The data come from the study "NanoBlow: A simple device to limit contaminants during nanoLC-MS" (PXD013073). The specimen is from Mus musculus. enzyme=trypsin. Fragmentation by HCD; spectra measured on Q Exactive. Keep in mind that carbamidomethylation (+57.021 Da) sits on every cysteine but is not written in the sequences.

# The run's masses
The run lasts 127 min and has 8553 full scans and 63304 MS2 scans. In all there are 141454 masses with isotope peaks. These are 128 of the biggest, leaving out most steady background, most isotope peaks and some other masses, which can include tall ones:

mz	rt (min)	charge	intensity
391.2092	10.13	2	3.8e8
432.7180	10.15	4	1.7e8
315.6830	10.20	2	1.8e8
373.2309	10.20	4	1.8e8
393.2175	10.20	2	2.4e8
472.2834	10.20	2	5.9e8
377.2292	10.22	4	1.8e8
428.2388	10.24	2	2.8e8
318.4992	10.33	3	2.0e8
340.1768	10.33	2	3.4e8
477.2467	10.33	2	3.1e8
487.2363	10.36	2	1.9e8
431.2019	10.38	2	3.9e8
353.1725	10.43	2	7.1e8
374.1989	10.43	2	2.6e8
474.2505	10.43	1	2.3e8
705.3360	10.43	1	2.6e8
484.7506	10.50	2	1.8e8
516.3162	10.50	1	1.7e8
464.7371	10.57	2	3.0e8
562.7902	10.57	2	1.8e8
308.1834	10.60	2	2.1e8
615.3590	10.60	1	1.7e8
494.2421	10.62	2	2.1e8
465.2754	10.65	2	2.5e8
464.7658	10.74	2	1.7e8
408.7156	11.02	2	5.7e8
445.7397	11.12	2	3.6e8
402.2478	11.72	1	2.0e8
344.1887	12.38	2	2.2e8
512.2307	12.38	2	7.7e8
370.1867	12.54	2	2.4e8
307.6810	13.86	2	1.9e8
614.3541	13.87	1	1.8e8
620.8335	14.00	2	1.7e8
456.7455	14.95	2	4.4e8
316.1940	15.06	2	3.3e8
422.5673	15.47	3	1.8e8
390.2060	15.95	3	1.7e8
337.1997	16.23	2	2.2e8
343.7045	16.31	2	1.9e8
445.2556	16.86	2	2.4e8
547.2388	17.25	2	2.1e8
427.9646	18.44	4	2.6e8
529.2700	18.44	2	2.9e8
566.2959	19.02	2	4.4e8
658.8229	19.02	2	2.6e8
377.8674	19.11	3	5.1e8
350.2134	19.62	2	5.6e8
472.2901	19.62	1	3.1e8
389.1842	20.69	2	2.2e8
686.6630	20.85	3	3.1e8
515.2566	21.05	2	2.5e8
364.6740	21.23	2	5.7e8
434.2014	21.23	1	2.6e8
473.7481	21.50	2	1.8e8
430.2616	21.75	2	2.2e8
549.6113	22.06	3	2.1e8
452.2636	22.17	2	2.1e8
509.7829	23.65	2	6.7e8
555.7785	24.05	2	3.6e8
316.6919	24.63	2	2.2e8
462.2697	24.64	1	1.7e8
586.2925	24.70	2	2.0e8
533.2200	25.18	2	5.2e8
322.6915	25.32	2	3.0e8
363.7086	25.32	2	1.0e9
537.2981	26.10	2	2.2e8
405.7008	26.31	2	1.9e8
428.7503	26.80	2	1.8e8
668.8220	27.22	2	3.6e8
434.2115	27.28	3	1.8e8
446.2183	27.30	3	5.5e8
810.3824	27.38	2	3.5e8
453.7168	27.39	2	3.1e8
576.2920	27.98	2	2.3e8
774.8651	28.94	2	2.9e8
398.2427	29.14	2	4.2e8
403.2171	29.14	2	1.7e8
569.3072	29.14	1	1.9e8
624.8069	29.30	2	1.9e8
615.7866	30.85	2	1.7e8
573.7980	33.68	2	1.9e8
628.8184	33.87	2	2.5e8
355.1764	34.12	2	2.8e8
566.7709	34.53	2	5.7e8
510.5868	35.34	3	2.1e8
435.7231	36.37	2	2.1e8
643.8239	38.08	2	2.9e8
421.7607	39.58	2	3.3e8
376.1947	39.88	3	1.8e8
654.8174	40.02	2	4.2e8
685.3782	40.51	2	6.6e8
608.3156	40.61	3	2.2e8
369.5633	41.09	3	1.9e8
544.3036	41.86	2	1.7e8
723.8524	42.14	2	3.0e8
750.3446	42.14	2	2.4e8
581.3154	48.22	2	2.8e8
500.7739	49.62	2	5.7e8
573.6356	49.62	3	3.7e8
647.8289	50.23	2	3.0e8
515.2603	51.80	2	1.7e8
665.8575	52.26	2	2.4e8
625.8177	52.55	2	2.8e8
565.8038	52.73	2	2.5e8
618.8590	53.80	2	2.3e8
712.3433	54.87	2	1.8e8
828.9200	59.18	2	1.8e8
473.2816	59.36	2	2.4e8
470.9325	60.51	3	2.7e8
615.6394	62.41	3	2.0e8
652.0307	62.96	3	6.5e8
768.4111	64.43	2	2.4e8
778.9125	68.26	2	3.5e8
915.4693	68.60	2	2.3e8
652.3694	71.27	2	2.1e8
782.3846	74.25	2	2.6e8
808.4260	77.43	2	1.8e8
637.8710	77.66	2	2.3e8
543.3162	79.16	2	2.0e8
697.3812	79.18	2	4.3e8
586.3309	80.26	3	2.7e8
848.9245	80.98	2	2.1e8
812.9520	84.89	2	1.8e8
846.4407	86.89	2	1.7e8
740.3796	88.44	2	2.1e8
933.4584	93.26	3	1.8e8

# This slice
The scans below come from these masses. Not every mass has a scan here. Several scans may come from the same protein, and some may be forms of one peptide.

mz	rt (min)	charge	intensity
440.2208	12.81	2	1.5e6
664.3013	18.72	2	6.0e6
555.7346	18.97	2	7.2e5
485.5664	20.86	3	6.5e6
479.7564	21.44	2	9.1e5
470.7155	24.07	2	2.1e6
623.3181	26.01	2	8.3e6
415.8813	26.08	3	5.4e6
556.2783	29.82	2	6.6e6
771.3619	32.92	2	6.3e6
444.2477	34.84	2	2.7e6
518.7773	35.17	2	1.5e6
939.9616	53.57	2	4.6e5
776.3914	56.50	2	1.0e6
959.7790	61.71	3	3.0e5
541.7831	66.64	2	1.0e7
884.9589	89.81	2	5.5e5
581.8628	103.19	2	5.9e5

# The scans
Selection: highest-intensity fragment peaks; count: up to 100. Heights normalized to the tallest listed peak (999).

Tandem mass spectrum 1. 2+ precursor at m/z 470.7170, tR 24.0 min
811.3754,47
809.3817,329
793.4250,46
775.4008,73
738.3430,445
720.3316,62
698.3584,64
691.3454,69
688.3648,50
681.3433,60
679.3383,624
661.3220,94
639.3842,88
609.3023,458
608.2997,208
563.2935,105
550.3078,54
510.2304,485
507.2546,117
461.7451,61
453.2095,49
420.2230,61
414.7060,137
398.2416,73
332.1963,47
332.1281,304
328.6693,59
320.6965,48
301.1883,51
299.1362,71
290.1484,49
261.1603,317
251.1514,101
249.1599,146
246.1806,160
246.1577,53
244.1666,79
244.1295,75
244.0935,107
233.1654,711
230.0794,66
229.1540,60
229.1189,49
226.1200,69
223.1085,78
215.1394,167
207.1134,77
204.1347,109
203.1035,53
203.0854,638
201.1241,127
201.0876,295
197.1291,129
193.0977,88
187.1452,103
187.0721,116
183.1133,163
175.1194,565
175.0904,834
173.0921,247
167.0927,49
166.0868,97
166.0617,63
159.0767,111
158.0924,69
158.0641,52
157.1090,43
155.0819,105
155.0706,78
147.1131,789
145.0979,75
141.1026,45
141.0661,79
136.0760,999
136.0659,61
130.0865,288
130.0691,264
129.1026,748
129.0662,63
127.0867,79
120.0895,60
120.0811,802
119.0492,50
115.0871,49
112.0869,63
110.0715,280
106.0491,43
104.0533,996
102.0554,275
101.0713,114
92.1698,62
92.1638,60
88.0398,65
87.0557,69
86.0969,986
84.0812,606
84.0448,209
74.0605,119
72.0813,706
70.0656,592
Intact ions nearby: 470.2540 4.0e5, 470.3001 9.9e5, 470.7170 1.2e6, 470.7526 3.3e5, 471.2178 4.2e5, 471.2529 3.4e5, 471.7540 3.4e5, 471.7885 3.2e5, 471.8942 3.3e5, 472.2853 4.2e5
Suggested sequence: MAEVGYDR
Est. probability: 0.99
Protein: cGMP-dependent 3',5'-cyclic phosphodiesterase (Pde2a, Q922S4)
Fragment matches: 72.0813 [immonium V]; 84.0448 [immonium E-H2O]; 88.0398 [immonium D]; 102.0554 [immonium E]; 104.0533 [immonium M]; 112.0869 [immonium R-NH3]; 136.0760 [immonium Y]; 157.1090 [y1-H2O+]; 158.0924 [y1-NH3+]; 175.0904 [a2+]; 175.1194 [y1+]; 203.0854 [b2+]; 290.1484 [y2+]; 332.1281 [b3+]; 453.2095 [y3+]; 510.2304 [y4+]; 609.3023 [y5+]; 720.3316 [y6-H2O+]; 738.3430 [y6+]; 809.3817 [y7+]

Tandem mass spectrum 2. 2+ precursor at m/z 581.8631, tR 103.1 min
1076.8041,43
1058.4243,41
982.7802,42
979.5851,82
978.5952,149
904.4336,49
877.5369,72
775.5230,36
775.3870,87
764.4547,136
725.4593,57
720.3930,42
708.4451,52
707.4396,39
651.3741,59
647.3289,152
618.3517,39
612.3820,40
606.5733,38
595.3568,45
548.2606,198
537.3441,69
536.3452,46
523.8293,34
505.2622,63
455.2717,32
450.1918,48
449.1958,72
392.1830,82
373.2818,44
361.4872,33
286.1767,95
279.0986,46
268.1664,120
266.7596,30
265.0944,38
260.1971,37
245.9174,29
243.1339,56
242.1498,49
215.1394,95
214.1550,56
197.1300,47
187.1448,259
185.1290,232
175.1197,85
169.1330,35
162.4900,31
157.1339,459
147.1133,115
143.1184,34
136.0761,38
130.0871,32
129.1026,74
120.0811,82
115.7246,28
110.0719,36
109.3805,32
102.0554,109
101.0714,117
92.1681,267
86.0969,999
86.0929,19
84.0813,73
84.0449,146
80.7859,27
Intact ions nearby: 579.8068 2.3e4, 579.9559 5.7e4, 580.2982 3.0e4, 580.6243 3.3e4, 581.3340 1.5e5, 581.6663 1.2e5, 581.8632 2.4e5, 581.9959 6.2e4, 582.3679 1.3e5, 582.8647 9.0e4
Suggested sequence: ALTLLDYLIK
Est. probability: 0.65
Alternatives: ALTLLDYLLK (prob. 0.30)
I/L variants: identical fragment masses.
Protein: Epsin-2 (Epn2, Q8CHU3) (or a close relative)
Fragment matches (best match): 84.0813 [immonium K-NH3]; 86.0969 [immonium L/I]; 129.1026 [y1-H2O+]; 130.0871 [y1-NH3+]; 136.0761 [immonium Y]; 147.1133 [y1+]; 157.1339 [a2+]; 185.1290 [b2+]; 187.1448 [internal LT-CO]; 197.1300 [internal LT-H2O]; 215.1394 [internal LT]; 260.1971 [y2+]; 268.1664 [b3-H2O+]; 279.0986 [internal DY]; 286.1767 [b3+]; 373.2818 [y3+]; 392.1830 [internal LDY]; 536.3452 [y4+]; 651.3741 [y5+]; 764.4547 [y6+]; 877.5369 [y7+]; 978.5952 [y8+]

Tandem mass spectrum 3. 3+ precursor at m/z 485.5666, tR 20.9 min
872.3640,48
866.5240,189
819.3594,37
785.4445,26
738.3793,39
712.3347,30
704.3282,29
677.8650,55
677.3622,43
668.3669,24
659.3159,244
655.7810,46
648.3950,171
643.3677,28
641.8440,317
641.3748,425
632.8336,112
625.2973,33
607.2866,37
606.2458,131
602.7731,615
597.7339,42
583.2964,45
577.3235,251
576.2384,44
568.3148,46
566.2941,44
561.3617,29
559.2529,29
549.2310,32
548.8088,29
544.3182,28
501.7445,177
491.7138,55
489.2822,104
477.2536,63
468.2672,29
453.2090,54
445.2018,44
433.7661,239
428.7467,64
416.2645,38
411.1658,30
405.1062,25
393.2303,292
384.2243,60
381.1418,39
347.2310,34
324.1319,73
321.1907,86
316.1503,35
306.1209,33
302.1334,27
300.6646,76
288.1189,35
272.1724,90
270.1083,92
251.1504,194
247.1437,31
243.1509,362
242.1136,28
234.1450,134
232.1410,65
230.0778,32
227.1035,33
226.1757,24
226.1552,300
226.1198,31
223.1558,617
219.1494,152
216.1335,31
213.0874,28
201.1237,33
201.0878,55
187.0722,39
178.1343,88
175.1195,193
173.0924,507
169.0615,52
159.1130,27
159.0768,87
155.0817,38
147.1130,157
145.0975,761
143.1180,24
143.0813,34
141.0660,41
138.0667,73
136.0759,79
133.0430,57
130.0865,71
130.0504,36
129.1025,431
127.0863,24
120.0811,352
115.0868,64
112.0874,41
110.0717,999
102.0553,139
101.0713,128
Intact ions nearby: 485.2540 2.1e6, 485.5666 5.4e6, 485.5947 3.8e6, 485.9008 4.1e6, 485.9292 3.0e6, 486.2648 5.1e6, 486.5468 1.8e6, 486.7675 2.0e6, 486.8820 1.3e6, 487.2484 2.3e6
Suggested sequence: HISDICEN(+0.98)GRPR
Est. probability: 0.99
Protein: Disintegrin and metalloproteinase domain-containing protein 22 (Adam22, Q9R1V6)
Fragment matches: 102.0553 [immonium E]; 110.0717 [immonium H]; 112.0874 [immonium R-NH3]; 133.0430 [immonium C(cam)]; 175.1195 [y1+]; 223.1558 [a2+]; 243.1509 [y4++]; 251.1504 [b2+]; 272.1724 [y2+]; 300.6646 [y5++]; 316.1503 [internal ISD]; 405.1062 [internal CEN(+0.98)]; 445.2018 [y7++]; 453.2090 [b4+]; 468.2672 [y4-NH3+]; 501.7445 [y8++]; 559.2529 [y9++]; 566.2941 [b5+]; 583.2964 [y5-NH3+]; 602.7731 [y10++]; 659.3159 [y11++]; 712.3347 [y6-NH3+]; 872.3640 [y7-NH3+]

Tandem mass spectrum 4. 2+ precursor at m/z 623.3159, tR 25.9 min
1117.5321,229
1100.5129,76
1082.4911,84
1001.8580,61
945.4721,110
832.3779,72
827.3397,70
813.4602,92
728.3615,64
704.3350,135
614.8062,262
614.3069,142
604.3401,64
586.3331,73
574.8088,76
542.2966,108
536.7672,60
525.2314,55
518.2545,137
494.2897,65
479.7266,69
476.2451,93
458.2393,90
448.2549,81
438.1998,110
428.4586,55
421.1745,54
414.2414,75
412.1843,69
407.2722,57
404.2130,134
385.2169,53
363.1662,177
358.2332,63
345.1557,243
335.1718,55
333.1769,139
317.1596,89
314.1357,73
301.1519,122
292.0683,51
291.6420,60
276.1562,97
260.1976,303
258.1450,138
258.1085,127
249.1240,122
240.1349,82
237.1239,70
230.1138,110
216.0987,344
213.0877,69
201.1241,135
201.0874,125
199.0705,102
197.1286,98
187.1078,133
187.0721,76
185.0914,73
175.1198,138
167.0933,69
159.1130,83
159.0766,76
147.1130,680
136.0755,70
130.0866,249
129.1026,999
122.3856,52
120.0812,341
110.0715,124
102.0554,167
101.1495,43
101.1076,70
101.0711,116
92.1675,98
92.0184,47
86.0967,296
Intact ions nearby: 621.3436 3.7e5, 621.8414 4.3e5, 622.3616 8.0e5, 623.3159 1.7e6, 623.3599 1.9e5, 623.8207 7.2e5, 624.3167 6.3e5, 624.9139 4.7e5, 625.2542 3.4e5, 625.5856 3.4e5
Suggested sequence: KGDLQWNAGEK
Est. probability: 0.99
Protein: Clathrin coat assembly protein AP180 (Snap91, Q61548)
Fragment matches: 86.0967 [immonium L/I]; 101.0711 [immonium Q]; 101.1076 [a1+]; 102.0554 [immonium E]; 129.1026 [y1-H2O+]; 130.0866 [y1-NH3+]; 147.1130 [y1+]; 258.1085 [internal AGE]; 258.1450 [y2-H2O+]; 276.1562 [y2+]; 301.1519 [b3+]; 333.1769 [y3+]; 404.2130 [y4+]; 414.2414 [b4+]; 518.2545 [y5+]; 542.2966 [b5+]; 614.3069 [prec-H2O++]; 614.8062 [prec-NH3++]; 704.3350 [y6+]; 728.3615 [b6+]; 945.4721 [y8+]; 1082.4911 [b10-NH3+]; 1100.5129 [y10-NH3+]; 1117.5321 [y10+]

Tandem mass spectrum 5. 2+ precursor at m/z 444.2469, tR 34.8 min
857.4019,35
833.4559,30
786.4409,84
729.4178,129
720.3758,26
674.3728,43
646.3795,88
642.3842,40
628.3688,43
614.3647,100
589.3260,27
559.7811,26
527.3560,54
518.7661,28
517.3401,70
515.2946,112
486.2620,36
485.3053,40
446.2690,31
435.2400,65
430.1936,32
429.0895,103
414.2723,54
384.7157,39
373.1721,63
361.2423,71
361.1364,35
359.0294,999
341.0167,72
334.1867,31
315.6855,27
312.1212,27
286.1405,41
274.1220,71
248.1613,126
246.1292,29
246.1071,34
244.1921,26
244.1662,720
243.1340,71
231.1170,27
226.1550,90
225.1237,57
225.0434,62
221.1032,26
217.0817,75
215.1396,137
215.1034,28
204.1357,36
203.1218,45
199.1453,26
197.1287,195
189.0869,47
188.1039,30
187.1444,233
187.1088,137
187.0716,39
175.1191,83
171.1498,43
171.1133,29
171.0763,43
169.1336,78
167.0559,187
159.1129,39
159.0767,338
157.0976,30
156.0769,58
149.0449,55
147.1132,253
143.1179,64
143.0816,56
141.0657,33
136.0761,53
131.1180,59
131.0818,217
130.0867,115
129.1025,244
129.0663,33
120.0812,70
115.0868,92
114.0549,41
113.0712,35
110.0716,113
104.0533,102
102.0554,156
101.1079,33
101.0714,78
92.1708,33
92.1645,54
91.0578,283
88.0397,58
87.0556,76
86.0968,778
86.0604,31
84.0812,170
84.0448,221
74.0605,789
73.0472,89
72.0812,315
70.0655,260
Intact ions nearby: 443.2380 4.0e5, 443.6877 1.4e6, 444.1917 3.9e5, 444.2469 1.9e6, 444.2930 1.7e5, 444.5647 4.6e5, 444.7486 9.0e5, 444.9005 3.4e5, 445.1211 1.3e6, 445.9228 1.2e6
Suggested sequence: TGSDLGIPK
Est. probability: 0.99
Protein: Reticulon-3 (Rtn3, Q9ES97)
Fragment matches: 70.0655 [immonium P]; 74.0605 [a1+]; 84.0812 [immonium K-NH3]; 86.0968 [immonium L/I]; 88.0397 [immonium D]; 101.1079 [immonium K]; 129.1025 [y1-H2O+]; 130.0867 [y1-NH3+]; 131.0818 [a2+]; 141.0657 [b2-H2O+]; 147.1132 [y1+]; 159.0767 [b2+]; 226.1550 [y2-H2O+]; 244.1662 [y2+]; 246.1071 [b3+]; 286.1405 [internal DLG]; 361.1364 [b4+]; 373.1721 [internal GSDL]; 384.7157 [y8-H2O++]; 414.2723 [y4+]; 435.2400 [prec-H2O++]; 527.3560 [y5+]; 642.3842 [y6+]; 729.4178 [y7+]; 786.4409 [y8+]

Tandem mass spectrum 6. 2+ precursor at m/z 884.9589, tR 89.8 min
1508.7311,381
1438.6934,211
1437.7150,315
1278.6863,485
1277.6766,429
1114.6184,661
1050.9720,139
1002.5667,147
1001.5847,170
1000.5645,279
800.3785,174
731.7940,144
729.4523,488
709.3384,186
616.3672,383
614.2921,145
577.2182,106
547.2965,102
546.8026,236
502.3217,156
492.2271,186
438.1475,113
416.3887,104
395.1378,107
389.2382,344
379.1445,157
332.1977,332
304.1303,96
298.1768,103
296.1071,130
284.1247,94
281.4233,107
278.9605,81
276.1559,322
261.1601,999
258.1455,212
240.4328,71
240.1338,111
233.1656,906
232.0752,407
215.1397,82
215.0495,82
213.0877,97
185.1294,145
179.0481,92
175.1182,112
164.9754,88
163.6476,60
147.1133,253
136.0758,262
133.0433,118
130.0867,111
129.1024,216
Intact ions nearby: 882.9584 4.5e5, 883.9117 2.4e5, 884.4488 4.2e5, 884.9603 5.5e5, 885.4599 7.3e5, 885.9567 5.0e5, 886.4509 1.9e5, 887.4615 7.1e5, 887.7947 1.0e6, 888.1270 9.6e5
Suggested sequence: LFACYNDGVINLLEK
Est. probability: 0.99
Protein: Clathrin coat assembly protein AP180 (Snap91, Q61548)
Fragment matches: 129.1024 [y1-H2O+]; 130.0867 [y1-NH3+]; 133.0433 [immonium C(cam)]; 136.0758 [immonium Y]; 147.1133 [y1+]; 232.0752 [internal AC]; 233.1656 [a2+]; 258.1455 [y2-H2O+]; 261.1601 [b2+]; 276.1559 [y2+]; 332.1977 [b3+]; 379.1445 [internal FAC]; 389.2382 [y3+]; 395.1378 [internal ACY]; 438.1475 [internal CYN]; 492.2271 [b4+]; 502.3217 [y4+]; 616.3672 [y5+]; 729.4523 [y6+]; 1000.5645 [y9+]; 1114.6184 [y10+]; 1277.6766 [y11+]; 1278.6863 [y11+ isotope]; 1437.7150 [y12+]; 1508.7311 [y13+]

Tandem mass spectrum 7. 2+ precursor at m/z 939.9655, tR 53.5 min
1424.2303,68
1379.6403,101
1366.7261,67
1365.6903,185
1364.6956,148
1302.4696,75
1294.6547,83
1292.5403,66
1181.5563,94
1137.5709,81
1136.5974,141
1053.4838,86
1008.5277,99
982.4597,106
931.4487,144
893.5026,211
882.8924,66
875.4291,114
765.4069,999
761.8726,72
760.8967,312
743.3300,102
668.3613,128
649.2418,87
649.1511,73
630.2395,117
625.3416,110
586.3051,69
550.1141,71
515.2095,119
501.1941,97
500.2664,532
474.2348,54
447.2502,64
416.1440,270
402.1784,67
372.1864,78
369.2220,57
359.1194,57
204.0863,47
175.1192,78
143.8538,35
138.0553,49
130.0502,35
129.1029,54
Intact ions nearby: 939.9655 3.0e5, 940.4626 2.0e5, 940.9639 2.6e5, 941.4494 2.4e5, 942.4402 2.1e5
Suggested sequence: (+43.01)-SNNGVDIQDKPPAPPMR
Est. probability: 0.85
Protein: Serine/threonine-protein kinase PAK 1 (Pak1, O88643)
Fragment matches: 175.1192 [y1+]; 372.1864 [internal QDK]; 447.2502 [y8++]; 500.2664 [y4+]; 625.3416 [y11++]; 630.2395 [b6+]; 668.3613 [y6+]; 743.3300 [b7+]; 760.8967 [y14++]; 765.4069 [y7+]; 893.5026 [y8+]; 931.4487 [prec-NH3++]; 1008.5277 [y9+]; 1136.5974 [y10+]; 1364.6956 [y12+]; 1365.6903 [y12+ isotope]; 1379.6403 [b13+]

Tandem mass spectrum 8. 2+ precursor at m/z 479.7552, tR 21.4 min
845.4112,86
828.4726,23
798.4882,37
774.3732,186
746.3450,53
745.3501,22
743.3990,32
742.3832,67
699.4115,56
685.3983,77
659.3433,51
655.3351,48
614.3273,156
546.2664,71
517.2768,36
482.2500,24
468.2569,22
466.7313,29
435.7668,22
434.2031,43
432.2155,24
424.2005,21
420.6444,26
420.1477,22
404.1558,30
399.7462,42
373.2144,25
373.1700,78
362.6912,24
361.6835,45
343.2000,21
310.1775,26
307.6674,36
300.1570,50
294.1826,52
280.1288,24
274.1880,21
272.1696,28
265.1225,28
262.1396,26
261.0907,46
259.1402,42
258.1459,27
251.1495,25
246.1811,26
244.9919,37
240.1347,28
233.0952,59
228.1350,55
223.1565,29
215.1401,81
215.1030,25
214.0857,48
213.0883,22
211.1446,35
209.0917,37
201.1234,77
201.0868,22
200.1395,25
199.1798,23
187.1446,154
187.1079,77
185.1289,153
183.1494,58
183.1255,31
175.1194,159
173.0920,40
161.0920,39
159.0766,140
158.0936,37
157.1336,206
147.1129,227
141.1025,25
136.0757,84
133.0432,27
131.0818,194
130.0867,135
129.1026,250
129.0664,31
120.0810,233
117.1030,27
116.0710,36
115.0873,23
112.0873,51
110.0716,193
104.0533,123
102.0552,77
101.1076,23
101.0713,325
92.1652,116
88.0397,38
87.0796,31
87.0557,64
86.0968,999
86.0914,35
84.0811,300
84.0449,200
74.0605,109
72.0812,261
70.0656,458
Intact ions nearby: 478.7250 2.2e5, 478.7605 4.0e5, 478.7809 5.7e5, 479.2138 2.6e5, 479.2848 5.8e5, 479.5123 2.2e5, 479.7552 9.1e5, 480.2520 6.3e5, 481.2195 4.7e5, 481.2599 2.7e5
Suggested sequence: LADINQER
Est. probability: 0.95
Protein: Palmitoyl-protein thioesterase 1 (Ppt1, O88531)
Fragment matches: 84.0449 [immonium E-H2O]; 86.0968 [immonium L/I]; 87.0557 [immonium N]; 88.0397 [immonium D]; 101.0713 [immonium Q]; 102.0552 [immonium E]; 112.0873 [immonium R-NH3]; 157.1336 [a2+]; 158.0936 [y1-NH3+]; 175.1194 [y1+]; 185.1289 [b2+]; 265.1225 [y4-NH3++]; 300.1570 [b3+]; 432.2155 [y3+]; 546.2664 [y4+]; 655.3351 [b6+]; 659.3433 [y5+]; 774.3732 [y6+]; 845.4112 [y7+]

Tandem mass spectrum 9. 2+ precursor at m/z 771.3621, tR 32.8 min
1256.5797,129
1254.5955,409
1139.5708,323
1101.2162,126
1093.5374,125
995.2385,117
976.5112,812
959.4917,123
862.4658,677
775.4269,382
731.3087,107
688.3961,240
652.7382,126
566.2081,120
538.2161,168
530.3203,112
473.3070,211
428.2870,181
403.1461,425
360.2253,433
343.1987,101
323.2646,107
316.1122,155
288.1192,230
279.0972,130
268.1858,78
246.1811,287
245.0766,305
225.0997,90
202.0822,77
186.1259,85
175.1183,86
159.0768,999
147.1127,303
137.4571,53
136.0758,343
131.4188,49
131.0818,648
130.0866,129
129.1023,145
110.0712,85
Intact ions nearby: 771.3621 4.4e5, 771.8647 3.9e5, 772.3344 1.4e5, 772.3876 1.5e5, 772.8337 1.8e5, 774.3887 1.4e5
Suggested sequence: SAEDYNSSNTLNVK
Est. probability: 0.99
Protein: Serine/threonine-protein kinase PAK 1 (Pak1, O88643)
Fragment matches: 129.1023 [y1-H2O+]; 130.0866 [y1-NH3+]; 131.0818 [a2+]; 136.0758 [immonium Y]; 147.1127 [y1+]; 159.0768 [b2+]; 202.0822 [internal NS]; 245.0766 [internal ED]; 246.1811 [y2+]; 279.0972 [internal DY]; 288.1192 [b3+]; 316.1122 [internal AED]; 343.1987 [y3-NH3+]; 360.2253 [y3+]; 403.1461 [b4+]; 473.3070 [y4+]; 538.2161 [a5+]; 566.2081 [b5+]; 688.3961 [y6+]; 775.4269 [y7+]; 862.4658 [y8+]; 959.4917 [y9-NH3+]; 976.5112 [y9+]; 1139.5708 [y10+]; 1254.5955 [y11+]

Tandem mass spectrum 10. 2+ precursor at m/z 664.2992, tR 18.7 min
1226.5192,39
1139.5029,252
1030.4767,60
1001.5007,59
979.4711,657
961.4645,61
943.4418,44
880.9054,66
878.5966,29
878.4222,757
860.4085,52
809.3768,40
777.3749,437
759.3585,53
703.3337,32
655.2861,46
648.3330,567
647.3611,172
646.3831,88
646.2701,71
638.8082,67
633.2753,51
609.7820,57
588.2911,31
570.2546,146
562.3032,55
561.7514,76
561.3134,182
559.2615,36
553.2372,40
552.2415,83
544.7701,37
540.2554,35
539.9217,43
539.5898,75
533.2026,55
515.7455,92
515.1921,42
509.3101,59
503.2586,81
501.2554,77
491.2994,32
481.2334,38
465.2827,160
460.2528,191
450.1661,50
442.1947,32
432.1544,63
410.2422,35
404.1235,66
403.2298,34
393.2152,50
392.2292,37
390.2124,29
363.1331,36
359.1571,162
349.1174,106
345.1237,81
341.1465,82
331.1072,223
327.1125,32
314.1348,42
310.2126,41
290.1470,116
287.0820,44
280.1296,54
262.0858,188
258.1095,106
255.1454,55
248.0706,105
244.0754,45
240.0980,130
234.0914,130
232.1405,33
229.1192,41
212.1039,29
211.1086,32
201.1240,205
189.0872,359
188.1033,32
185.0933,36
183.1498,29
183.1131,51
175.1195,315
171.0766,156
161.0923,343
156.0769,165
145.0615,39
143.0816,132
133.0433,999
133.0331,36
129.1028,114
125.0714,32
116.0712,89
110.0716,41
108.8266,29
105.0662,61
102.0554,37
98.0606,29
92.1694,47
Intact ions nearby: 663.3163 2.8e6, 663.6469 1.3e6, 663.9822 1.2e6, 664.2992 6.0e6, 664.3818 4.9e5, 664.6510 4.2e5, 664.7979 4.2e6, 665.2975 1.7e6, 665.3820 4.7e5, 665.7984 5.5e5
Suggested sequence: TSCTTESTGLDR
Est. probability: 0.99
Protein: Reticulon-3 (Rtn3, Q9ES97)
Fragment matches: 102.0554 [immonium E]; 133.0433 [immonium C(cam)]; 161.0923 [a2+]; 171.0766 [b2-H2O+]; 175.1195 [y1+]; 189.0872 [b2+]; 201.1240 [internal LD-CO]; 229.1192 [internal LD]; 234.0914 [internal CT-CO]; 244.0754 [internal CT-H2O]; 248.0706 [internal SC]; 262.0858 [internal CT]; 290.1470 [y2+]; 331.1072 [b3-H2O+]; 345.1237 [internal CTT-H2O]; 349.1174 [b3+]; 363.1331 [internal CTT]; 403.2298 [y3+]; 432.1544 [b4-H2O+]; 450.1661 [b4+]; 460.2528 [y4+]; 481.2334 [y9-H2O++]; 533.2026 [b5-H2O+]; 570.2546 [y10++]; 648.3330 [y6+]; 655.2861 [prec-H2O++]; 759.3585 [y7-H2O+]; 777.3749 [y7+]; 860.4085 [y8-H2O+]; 878.4222 [y8+]; 961.4645 [y9-H2O+]; 979.4711 [y9+]; 1139.5029 [y10+]

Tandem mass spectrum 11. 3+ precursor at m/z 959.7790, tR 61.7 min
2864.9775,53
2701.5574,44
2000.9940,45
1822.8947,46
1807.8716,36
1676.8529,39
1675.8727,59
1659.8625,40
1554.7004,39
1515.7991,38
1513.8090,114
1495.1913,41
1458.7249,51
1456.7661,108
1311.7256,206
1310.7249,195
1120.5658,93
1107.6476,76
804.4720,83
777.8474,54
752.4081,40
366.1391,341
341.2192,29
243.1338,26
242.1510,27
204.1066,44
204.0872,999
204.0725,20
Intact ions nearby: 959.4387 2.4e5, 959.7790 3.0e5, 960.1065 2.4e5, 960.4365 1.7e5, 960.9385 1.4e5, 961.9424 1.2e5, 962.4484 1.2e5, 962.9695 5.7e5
Suggested sequence: no peptide assigned

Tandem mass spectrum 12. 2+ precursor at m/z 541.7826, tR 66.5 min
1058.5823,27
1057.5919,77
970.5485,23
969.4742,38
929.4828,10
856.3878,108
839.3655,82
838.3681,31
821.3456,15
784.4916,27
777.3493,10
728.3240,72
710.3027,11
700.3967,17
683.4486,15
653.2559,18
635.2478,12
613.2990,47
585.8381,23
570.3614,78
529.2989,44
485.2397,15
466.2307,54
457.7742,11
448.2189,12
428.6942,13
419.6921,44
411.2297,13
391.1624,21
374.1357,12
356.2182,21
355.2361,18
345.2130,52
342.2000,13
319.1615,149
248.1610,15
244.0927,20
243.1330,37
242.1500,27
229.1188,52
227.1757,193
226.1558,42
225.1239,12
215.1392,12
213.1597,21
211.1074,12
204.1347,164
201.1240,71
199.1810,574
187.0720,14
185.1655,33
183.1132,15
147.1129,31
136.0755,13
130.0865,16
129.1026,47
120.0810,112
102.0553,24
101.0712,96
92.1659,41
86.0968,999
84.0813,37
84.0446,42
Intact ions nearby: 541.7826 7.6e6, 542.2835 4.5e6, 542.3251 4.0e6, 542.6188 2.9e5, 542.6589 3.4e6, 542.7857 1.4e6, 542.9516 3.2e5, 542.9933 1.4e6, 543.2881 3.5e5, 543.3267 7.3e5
Suggested sequence: LLDPPDPMGK
Est. probability: 0.70
Protein: Death-associated protein kinase 1 (Dapk1, Q80YE7), if the peptide is right
Fragment matches: 84.0813 [immonium K-NH3]; 86.0968 [immonium L/I]; 129.1026 [y1-H2O+]; 130.0865 [y1-NH3+]; 147.1129 [y1+]; 199.1810 [a2+]; 201.1240 [internal LD-CO]; 204.1347 [y2+]; 227.1757 [b2+]; 229.1188 [internal LD]; 342.2000 [b3+]; 419.6921 [y8-H2O++]; 428.6942 [y8++]; 485.2397 [y9++]; 839.3655 [y8-NH3+]; 856.3878 [y8+]; 969.4742 [y9+]

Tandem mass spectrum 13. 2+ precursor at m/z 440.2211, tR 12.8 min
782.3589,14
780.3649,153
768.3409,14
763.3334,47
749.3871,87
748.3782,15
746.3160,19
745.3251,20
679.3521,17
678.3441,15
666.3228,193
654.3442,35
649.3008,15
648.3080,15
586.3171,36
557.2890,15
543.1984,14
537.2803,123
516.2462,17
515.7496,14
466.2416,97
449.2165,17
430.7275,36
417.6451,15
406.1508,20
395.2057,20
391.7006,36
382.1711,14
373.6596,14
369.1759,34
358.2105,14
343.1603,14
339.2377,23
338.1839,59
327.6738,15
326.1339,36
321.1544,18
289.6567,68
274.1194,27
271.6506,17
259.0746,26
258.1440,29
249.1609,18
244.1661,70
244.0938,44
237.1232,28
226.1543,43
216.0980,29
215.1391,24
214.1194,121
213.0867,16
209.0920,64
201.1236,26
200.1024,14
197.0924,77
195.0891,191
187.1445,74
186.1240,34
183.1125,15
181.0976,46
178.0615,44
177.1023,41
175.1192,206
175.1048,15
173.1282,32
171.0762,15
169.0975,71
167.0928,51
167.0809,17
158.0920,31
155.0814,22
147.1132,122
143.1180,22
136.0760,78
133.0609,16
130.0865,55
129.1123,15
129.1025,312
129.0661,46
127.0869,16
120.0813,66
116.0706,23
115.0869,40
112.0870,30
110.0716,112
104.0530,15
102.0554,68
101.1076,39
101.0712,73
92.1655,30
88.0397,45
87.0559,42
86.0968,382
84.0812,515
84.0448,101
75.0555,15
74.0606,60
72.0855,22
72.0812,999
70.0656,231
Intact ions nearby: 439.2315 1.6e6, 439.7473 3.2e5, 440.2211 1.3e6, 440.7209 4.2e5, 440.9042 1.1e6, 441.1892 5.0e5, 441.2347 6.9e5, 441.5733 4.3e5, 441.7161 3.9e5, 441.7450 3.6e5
Suggested sequence: VNEAQYR
Est. probability: 0.99
Protein: cGMP-dependent 3',5'-cyclic phosphodiesterase (Pde2a, Q922S4)
Fragment matches: 72.0812 [immonium V]; 84.0448 [immonium E-H2O]; 87.0559 [immonium N]; 101.0712 [immonium Q]; 102.0554 [immonium E]; 112.0870 [immonium R-NH3]; 129.1123 [immonium R]; 136.0760 [immonium Y]; 158.0920 [y1-NH3+]; 175.1192 [y1+]; 186.1240 [a2+]; 197.0924 [b2-NH3+]; 214.1194 [b2+]; 321.1544 [y2-NH3+]; 326.1339 [b3-NH3+]; 338.1839 [y2+]; 343.1603 [b3+]; 382.1711 [y6-NH3++]; 449.2165 [y3-NH3+]; 466.2416 [y3+]; 537.2803 [y4+]; 648.3080 [y5-H2O+]; 649.3008 [y5-NH3+]; 666.3228 [y5+]; 763.3334 [y6-NH3+]; 780.3649 [y6+]

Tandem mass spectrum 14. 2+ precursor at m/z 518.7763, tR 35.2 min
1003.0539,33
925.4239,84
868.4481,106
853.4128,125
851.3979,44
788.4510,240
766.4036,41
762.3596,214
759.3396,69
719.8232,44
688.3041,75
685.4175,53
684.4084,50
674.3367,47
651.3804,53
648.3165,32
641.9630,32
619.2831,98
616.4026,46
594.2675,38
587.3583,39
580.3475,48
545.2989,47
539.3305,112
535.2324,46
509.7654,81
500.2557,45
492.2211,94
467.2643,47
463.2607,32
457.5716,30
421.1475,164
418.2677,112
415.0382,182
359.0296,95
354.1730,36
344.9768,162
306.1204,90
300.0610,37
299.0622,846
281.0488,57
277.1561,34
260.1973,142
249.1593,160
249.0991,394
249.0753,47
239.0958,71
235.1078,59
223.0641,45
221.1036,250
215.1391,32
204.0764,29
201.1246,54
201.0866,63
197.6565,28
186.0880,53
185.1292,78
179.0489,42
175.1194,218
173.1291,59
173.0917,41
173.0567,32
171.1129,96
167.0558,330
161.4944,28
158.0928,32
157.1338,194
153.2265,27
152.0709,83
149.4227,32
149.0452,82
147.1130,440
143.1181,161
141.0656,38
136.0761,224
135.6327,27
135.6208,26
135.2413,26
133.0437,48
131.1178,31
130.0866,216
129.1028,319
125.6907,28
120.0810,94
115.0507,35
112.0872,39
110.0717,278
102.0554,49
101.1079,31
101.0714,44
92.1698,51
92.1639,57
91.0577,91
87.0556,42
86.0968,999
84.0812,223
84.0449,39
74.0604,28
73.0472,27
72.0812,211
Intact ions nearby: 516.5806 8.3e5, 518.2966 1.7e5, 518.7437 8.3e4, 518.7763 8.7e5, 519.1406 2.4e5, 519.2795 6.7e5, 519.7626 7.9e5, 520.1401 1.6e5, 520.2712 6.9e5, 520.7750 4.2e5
Suggested sequence: (-17.03)-QHGDVVSAIK
Est. probability: 0.99
Protein: Na(+)/H(+) exchange regulatory cofactor NHE-RF1 (Nherf1, P70441)
Fragment matches: 72.0812 [immonium V]; 84.0449 [a1+]; 84.0812 [immonium K-NH3]; 86.0968 [immonium L/I]; 101.0714 [immonium Q]; 101.1079 [immonium K]; 110.0717 [immonium H]; 129.1028 [y1-H2O+]; 130.0866 [y1-NH3+]; 147.1130 [y1+]; 221.1036 [a2+]; 249.0991 [b2+]; 260.1973 [y2+]; 306.1204 [b3+]; 418.2677 [y4+]; 421.1475 [b4+]; 463.2607 [y9++]; 509.7654 [prec-H2O++]; 616.4026 [y6+]; 619.2831 [b6+]; 688.3041 [b7-H2O+]; 759.3396 [b8-H2O+]; 788.4510 [y8+]

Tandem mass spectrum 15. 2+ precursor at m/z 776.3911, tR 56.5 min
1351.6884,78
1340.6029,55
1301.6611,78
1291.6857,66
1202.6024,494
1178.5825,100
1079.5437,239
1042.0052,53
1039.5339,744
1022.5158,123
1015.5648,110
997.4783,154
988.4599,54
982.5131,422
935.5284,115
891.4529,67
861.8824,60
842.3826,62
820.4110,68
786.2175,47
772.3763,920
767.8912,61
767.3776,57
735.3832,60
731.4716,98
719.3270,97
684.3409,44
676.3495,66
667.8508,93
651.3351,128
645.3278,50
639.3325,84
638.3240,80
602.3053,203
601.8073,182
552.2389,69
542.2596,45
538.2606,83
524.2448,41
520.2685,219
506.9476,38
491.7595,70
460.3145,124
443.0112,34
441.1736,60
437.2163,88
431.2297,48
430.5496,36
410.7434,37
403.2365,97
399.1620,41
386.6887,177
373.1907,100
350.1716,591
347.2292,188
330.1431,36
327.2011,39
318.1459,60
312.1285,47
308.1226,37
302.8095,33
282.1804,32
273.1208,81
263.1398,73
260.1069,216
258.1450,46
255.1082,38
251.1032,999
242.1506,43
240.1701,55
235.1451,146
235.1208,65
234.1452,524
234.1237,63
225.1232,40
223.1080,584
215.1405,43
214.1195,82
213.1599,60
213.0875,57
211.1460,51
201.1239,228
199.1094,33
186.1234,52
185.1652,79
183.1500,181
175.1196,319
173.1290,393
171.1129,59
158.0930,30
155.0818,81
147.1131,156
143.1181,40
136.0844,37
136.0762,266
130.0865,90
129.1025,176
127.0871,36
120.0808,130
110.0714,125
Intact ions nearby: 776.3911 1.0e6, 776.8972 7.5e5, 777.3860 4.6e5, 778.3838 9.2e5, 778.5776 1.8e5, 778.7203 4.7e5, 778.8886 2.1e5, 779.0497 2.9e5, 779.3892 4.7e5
Suggested sequence: SYVYGPIPHTFDR
Est. probability: 0.99
Protein: Cytochrome c oxidase subunit 4 isoform 1, mitochondrial (Cox4i1, P19783)
Fragment matches: 110.0714 [immonium H]; 120.0808 [immonium F]; 127.0871 [internal GP-CO]; 136.0762 [immonium Y]; 155.0818 [internal GP]; 158.0930 [y1-NH3+]; 175.1196 [y1+]; 183.1500 [internal PI-CO]; 211.1460 [internal PI]; 223.1080 [a2+]; 235.1208 [internal PH]; 235.1451 [internal YV-CO]; 251.1032 [b2+]; 263.1398 [internal YV]; 273.1208 [y2-NH3+]; 318.1459 [internal YGP]; 350.1716 [b3+]; 386.6887 [y6++]; 431.2297 [internal YGPI]; 437.2163 [y3+]; 491.7595 [y8++]; 520.2685 [y9++]; 538.2606 [y4+]; 552.2389 [b5-H2O+]; 601.8073 [y10++]; 602.3053 [y10++ isotope]; 651.3351 [y11++]; 767.3776 [prec-H2O++]; 772.3763 [y6+]; 982.5131 [y8+]; 1022.5158 [y9-NH3+]; 1039.5339 [y9+]; 1202.6024 [y10+]; 1301.6611 [y11+]

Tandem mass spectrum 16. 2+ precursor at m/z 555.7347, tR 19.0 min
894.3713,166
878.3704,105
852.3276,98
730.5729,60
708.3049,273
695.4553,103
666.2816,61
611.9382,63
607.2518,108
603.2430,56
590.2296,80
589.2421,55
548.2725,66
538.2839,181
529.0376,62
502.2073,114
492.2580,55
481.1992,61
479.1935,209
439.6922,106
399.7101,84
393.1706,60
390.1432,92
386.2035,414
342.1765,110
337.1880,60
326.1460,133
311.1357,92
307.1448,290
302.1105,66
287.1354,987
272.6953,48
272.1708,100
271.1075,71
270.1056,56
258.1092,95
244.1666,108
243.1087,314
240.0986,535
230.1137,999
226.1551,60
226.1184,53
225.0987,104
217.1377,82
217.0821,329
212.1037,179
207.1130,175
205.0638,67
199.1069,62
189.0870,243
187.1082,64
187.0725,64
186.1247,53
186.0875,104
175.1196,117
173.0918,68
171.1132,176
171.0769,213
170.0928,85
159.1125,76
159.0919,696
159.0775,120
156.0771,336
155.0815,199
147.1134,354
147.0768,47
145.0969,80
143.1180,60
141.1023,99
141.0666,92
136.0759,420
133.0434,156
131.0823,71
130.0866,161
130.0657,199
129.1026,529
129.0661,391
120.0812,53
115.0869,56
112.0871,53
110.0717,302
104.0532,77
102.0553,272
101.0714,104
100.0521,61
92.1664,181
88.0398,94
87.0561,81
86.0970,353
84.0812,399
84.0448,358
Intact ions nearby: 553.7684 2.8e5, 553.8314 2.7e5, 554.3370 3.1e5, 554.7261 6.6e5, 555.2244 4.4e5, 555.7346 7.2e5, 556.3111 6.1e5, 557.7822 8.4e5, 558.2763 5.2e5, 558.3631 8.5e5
Suggested sequence: TDWTQGDCK
Est. probability: 0.99
Protein: Zinc transporter ZIP12 (Slc39a12, Q5FWH7)
Fragment matches: 84.0448 [immonium Q-NH3]; 84.0812 [immonium K-NH3]; 88.0398 [immonium D]; 101.0714 [immonium Q]; 129.1026 [y1-H2O+]; 130.0866 [y1-NH3+]; 133.0434 [immonium C(cam)]; 147.1134 [y1+]; 159.0919 [immonium W]; 189.0870 [a2+]; 217.0821 [b2+]; 240.0986 [y4++]; 287.1354 [internal TQG]; 307.1448 [y2+]; 479.1935 [y4+]; 589.2421 [y5-H2O+]; 590.2296 [y5-NH3+]; 607.2518 [y5+]; 708.3049 [y6+]; 894.3713 [y7+]

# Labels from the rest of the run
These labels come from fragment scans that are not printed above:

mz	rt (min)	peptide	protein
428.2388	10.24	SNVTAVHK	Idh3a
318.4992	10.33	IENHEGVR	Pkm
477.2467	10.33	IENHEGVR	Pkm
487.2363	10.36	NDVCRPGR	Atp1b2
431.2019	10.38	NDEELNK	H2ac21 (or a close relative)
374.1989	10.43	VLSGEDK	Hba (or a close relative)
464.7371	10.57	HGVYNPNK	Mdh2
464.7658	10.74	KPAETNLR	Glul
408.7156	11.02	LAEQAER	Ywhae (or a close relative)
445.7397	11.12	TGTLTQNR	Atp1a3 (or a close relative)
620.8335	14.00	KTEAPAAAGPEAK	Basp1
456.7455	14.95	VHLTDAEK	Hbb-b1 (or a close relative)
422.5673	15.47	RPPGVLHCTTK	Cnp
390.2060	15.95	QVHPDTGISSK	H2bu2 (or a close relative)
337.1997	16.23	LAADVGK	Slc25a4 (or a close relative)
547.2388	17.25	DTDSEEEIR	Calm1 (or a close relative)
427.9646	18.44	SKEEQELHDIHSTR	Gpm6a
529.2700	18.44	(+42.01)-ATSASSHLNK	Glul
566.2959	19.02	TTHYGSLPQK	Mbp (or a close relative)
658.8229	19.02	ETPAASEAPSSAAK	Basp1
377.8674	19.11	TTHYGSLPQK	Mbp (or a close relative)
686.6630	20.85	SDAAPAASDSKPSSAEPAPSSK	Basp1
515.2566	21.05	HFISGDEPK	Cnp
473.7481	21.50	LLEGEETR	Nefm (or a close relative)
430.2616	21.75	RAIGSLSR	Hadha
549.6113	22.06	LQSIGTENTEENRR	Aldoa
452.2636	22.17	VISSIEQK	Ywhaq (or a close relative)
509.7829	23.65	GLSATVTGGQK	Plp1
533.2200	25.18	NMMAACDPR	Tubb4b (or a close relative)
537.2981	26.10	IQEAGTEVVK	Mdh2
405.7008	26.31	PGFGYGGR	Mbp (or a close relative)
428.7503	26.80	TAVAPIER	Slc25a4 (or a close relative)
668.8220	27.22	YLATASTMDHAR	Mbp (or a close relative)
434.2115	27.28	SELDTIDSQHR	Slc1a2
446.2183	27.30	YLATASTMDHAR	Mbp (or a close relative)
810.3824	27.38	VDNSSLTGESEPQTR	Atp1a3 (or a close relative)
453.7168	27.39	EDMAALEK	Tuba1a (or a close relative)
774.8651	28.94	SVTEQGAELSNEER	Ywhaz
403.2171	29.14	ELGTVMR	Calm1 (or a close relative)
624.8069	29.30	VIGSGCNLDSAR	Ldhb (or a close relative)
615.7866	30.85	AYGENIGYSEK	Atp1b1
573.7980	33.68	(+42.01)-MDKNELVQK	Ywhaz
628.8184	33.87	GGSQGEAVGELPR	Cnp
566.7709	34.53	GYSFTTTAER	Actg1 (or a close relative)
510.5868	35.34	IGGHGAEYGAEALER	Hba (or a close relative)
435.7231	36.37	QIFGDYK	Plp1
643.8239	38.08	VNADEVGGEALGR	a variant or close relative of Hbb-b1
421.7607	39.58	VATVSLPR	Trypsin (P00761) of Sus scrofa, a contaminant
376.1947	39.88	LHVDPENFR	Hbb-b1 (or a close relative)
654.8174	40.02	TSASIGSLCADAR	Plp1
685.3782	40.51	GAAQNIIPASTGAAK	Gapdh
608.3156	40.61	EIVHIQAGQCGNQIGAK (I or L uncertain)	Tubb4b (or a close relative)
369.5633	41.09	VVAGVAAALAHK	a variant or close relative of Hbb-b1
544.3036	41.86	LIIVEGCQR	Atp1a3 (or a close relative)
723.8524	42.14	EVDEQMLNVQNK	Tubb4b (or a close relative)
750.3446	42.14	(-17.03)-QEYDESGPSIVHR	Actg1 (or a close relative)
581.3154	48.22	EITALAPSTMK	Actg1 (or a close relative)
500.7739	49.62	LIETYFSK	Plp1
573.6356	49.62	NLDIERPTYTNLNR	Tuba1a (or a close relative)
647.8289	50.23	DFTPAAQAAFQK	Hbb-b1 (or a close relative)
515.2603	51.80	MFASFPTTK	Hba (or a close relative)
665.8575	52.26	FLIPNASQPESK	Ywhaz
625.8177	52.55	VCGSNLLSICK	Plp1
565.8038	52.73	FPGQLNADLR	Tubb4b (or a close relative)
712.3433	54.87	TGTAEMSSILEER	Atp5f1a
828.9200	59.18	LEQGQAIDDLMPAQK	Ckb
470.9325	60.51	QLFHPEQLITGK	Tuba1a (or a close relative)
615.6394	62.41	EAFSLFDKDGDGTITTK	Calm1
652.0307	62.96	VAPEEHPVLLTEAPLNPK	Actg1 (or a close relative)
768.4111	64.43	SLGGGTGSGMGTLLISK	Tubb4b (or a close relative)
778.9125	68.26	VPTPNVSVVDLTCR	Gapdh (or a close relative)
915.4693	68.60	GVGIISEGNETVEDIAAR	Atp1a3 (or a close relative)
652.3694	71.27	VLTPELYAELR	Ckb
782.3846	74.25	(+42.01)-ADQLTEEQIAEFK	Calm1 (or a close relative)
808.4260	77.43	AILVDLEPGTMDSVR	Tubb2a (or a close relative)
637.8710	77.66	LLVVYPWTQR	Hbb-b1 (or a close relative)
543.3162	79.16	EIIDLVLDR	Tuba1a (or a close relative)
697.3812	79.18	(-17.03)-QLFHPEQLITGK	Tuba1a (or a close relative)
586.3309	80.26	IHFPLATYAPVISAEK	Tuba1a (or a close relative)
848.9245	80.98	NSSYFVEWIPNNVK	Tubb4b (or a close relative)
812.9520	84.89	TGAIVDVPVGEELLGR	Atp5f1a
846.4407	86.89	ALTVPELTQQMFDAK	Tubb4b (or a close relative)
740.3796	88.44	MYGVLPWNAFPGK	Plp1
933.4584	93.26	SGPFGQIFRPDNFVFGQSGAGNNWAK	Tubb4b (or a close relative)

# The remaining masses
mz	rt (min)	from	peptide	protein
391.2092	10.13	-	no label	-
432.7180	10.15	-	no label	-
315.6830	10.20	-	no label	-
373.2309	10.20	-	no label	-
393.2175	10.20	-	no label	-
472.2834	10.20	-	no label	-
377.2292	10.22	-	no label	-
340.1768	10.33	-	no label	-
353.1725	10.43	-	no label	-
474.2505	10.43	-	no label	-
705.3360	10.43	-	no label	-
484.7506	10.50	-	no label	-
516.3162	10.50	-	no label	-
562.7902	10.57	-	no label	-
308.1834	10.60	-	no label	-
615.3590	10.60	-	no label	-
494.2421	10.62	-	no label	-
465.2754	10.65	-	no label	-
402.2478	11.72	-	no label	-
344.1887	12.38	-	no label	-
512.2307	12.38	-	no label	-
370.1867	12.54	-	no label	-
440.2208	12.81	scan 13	VNEAQYR	Pde2a
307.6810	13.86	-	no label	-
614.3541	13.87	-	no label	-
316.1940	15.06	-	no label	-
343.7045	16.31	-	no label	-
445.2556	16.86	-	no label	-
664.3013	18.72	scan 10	TSCTTESTGLDR	Rtn3
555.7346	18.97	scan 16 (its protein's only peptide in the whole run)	TDWTQGDCK	Slc39a12 (rests on one peptide)
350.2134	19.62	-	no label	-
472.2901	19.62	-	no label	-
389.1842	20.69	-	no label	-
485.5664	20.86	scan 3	HISDICEN(+0.98)GRPR	Adam22
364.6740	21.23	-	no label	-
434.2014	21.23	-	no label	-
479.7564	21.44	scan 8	LADINQER	Ppt1
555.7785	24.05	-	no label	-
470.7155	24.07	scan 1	MAEVGYDR	Pde2a
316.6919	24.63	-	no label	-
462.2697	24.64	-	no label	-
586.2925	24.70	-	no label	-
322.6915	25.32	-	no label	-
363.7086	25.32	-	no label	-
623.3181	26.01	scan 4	KGDLQWNAGEK	Snap91
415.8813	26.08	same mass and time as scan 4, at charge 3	KGDLQWNAGEK	Snap91
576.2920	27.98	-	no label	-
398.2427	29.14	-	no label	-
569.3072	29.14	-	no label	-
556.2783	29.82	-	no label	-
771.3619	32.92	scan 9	SAEDYNSSNTLNVK	Pak1
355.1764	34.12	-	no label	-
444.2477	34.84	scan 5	TGSDLGIPK	Rtn3
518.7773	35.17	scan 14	(-17.03)-QHGDVVSAIK	Nherf1
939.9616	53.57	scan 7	(+43.01)-SNNGVDIQDKPPAPPMR	Pak1
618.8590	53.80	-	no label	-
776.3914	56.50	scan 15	SYVYGPIPHTFDR	Cox4i1
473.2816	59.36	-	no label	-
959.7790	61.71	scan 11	no label	-
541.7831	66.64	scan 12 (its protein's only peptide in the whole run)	LLDPPDPMGK (uncertain)	Dapk1, if the peptide is right (rests on one peptide)
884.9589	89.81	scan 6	LFACYNDGVINLLEK	Snap91
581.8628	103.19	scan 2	ALTLLDYLIK (I or L uncertain)	Epn2 (or a close relative)

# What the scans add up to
- Scans 1 and 13: 2 peptides of cGMP-dependent 3',5'-cyclic phosphodiesterase (Pde2a, Q922S4). These scans cover residues 556-562 and 782-789 of its 939 residues.
- Scans 4 and 6: 2 peptides of Clathrin coat assembly protein AP180 (Snap91, Q61548). These scans cover residues 207-221 and 775-785 of its 901 residues.
- Scans 5 and 10: 2 peptides of Reticulon-3 (Rtn3, Q9ES97). These scans cover residues 342-353 and 732-740 of its 964 residues.
- Scans 7 and 9: 2 peptides of Serine/threonine-protein kinase PAK 1 (Pak1, O88643). These scans cover residues 2-18 and 149-162 of its 545 residues.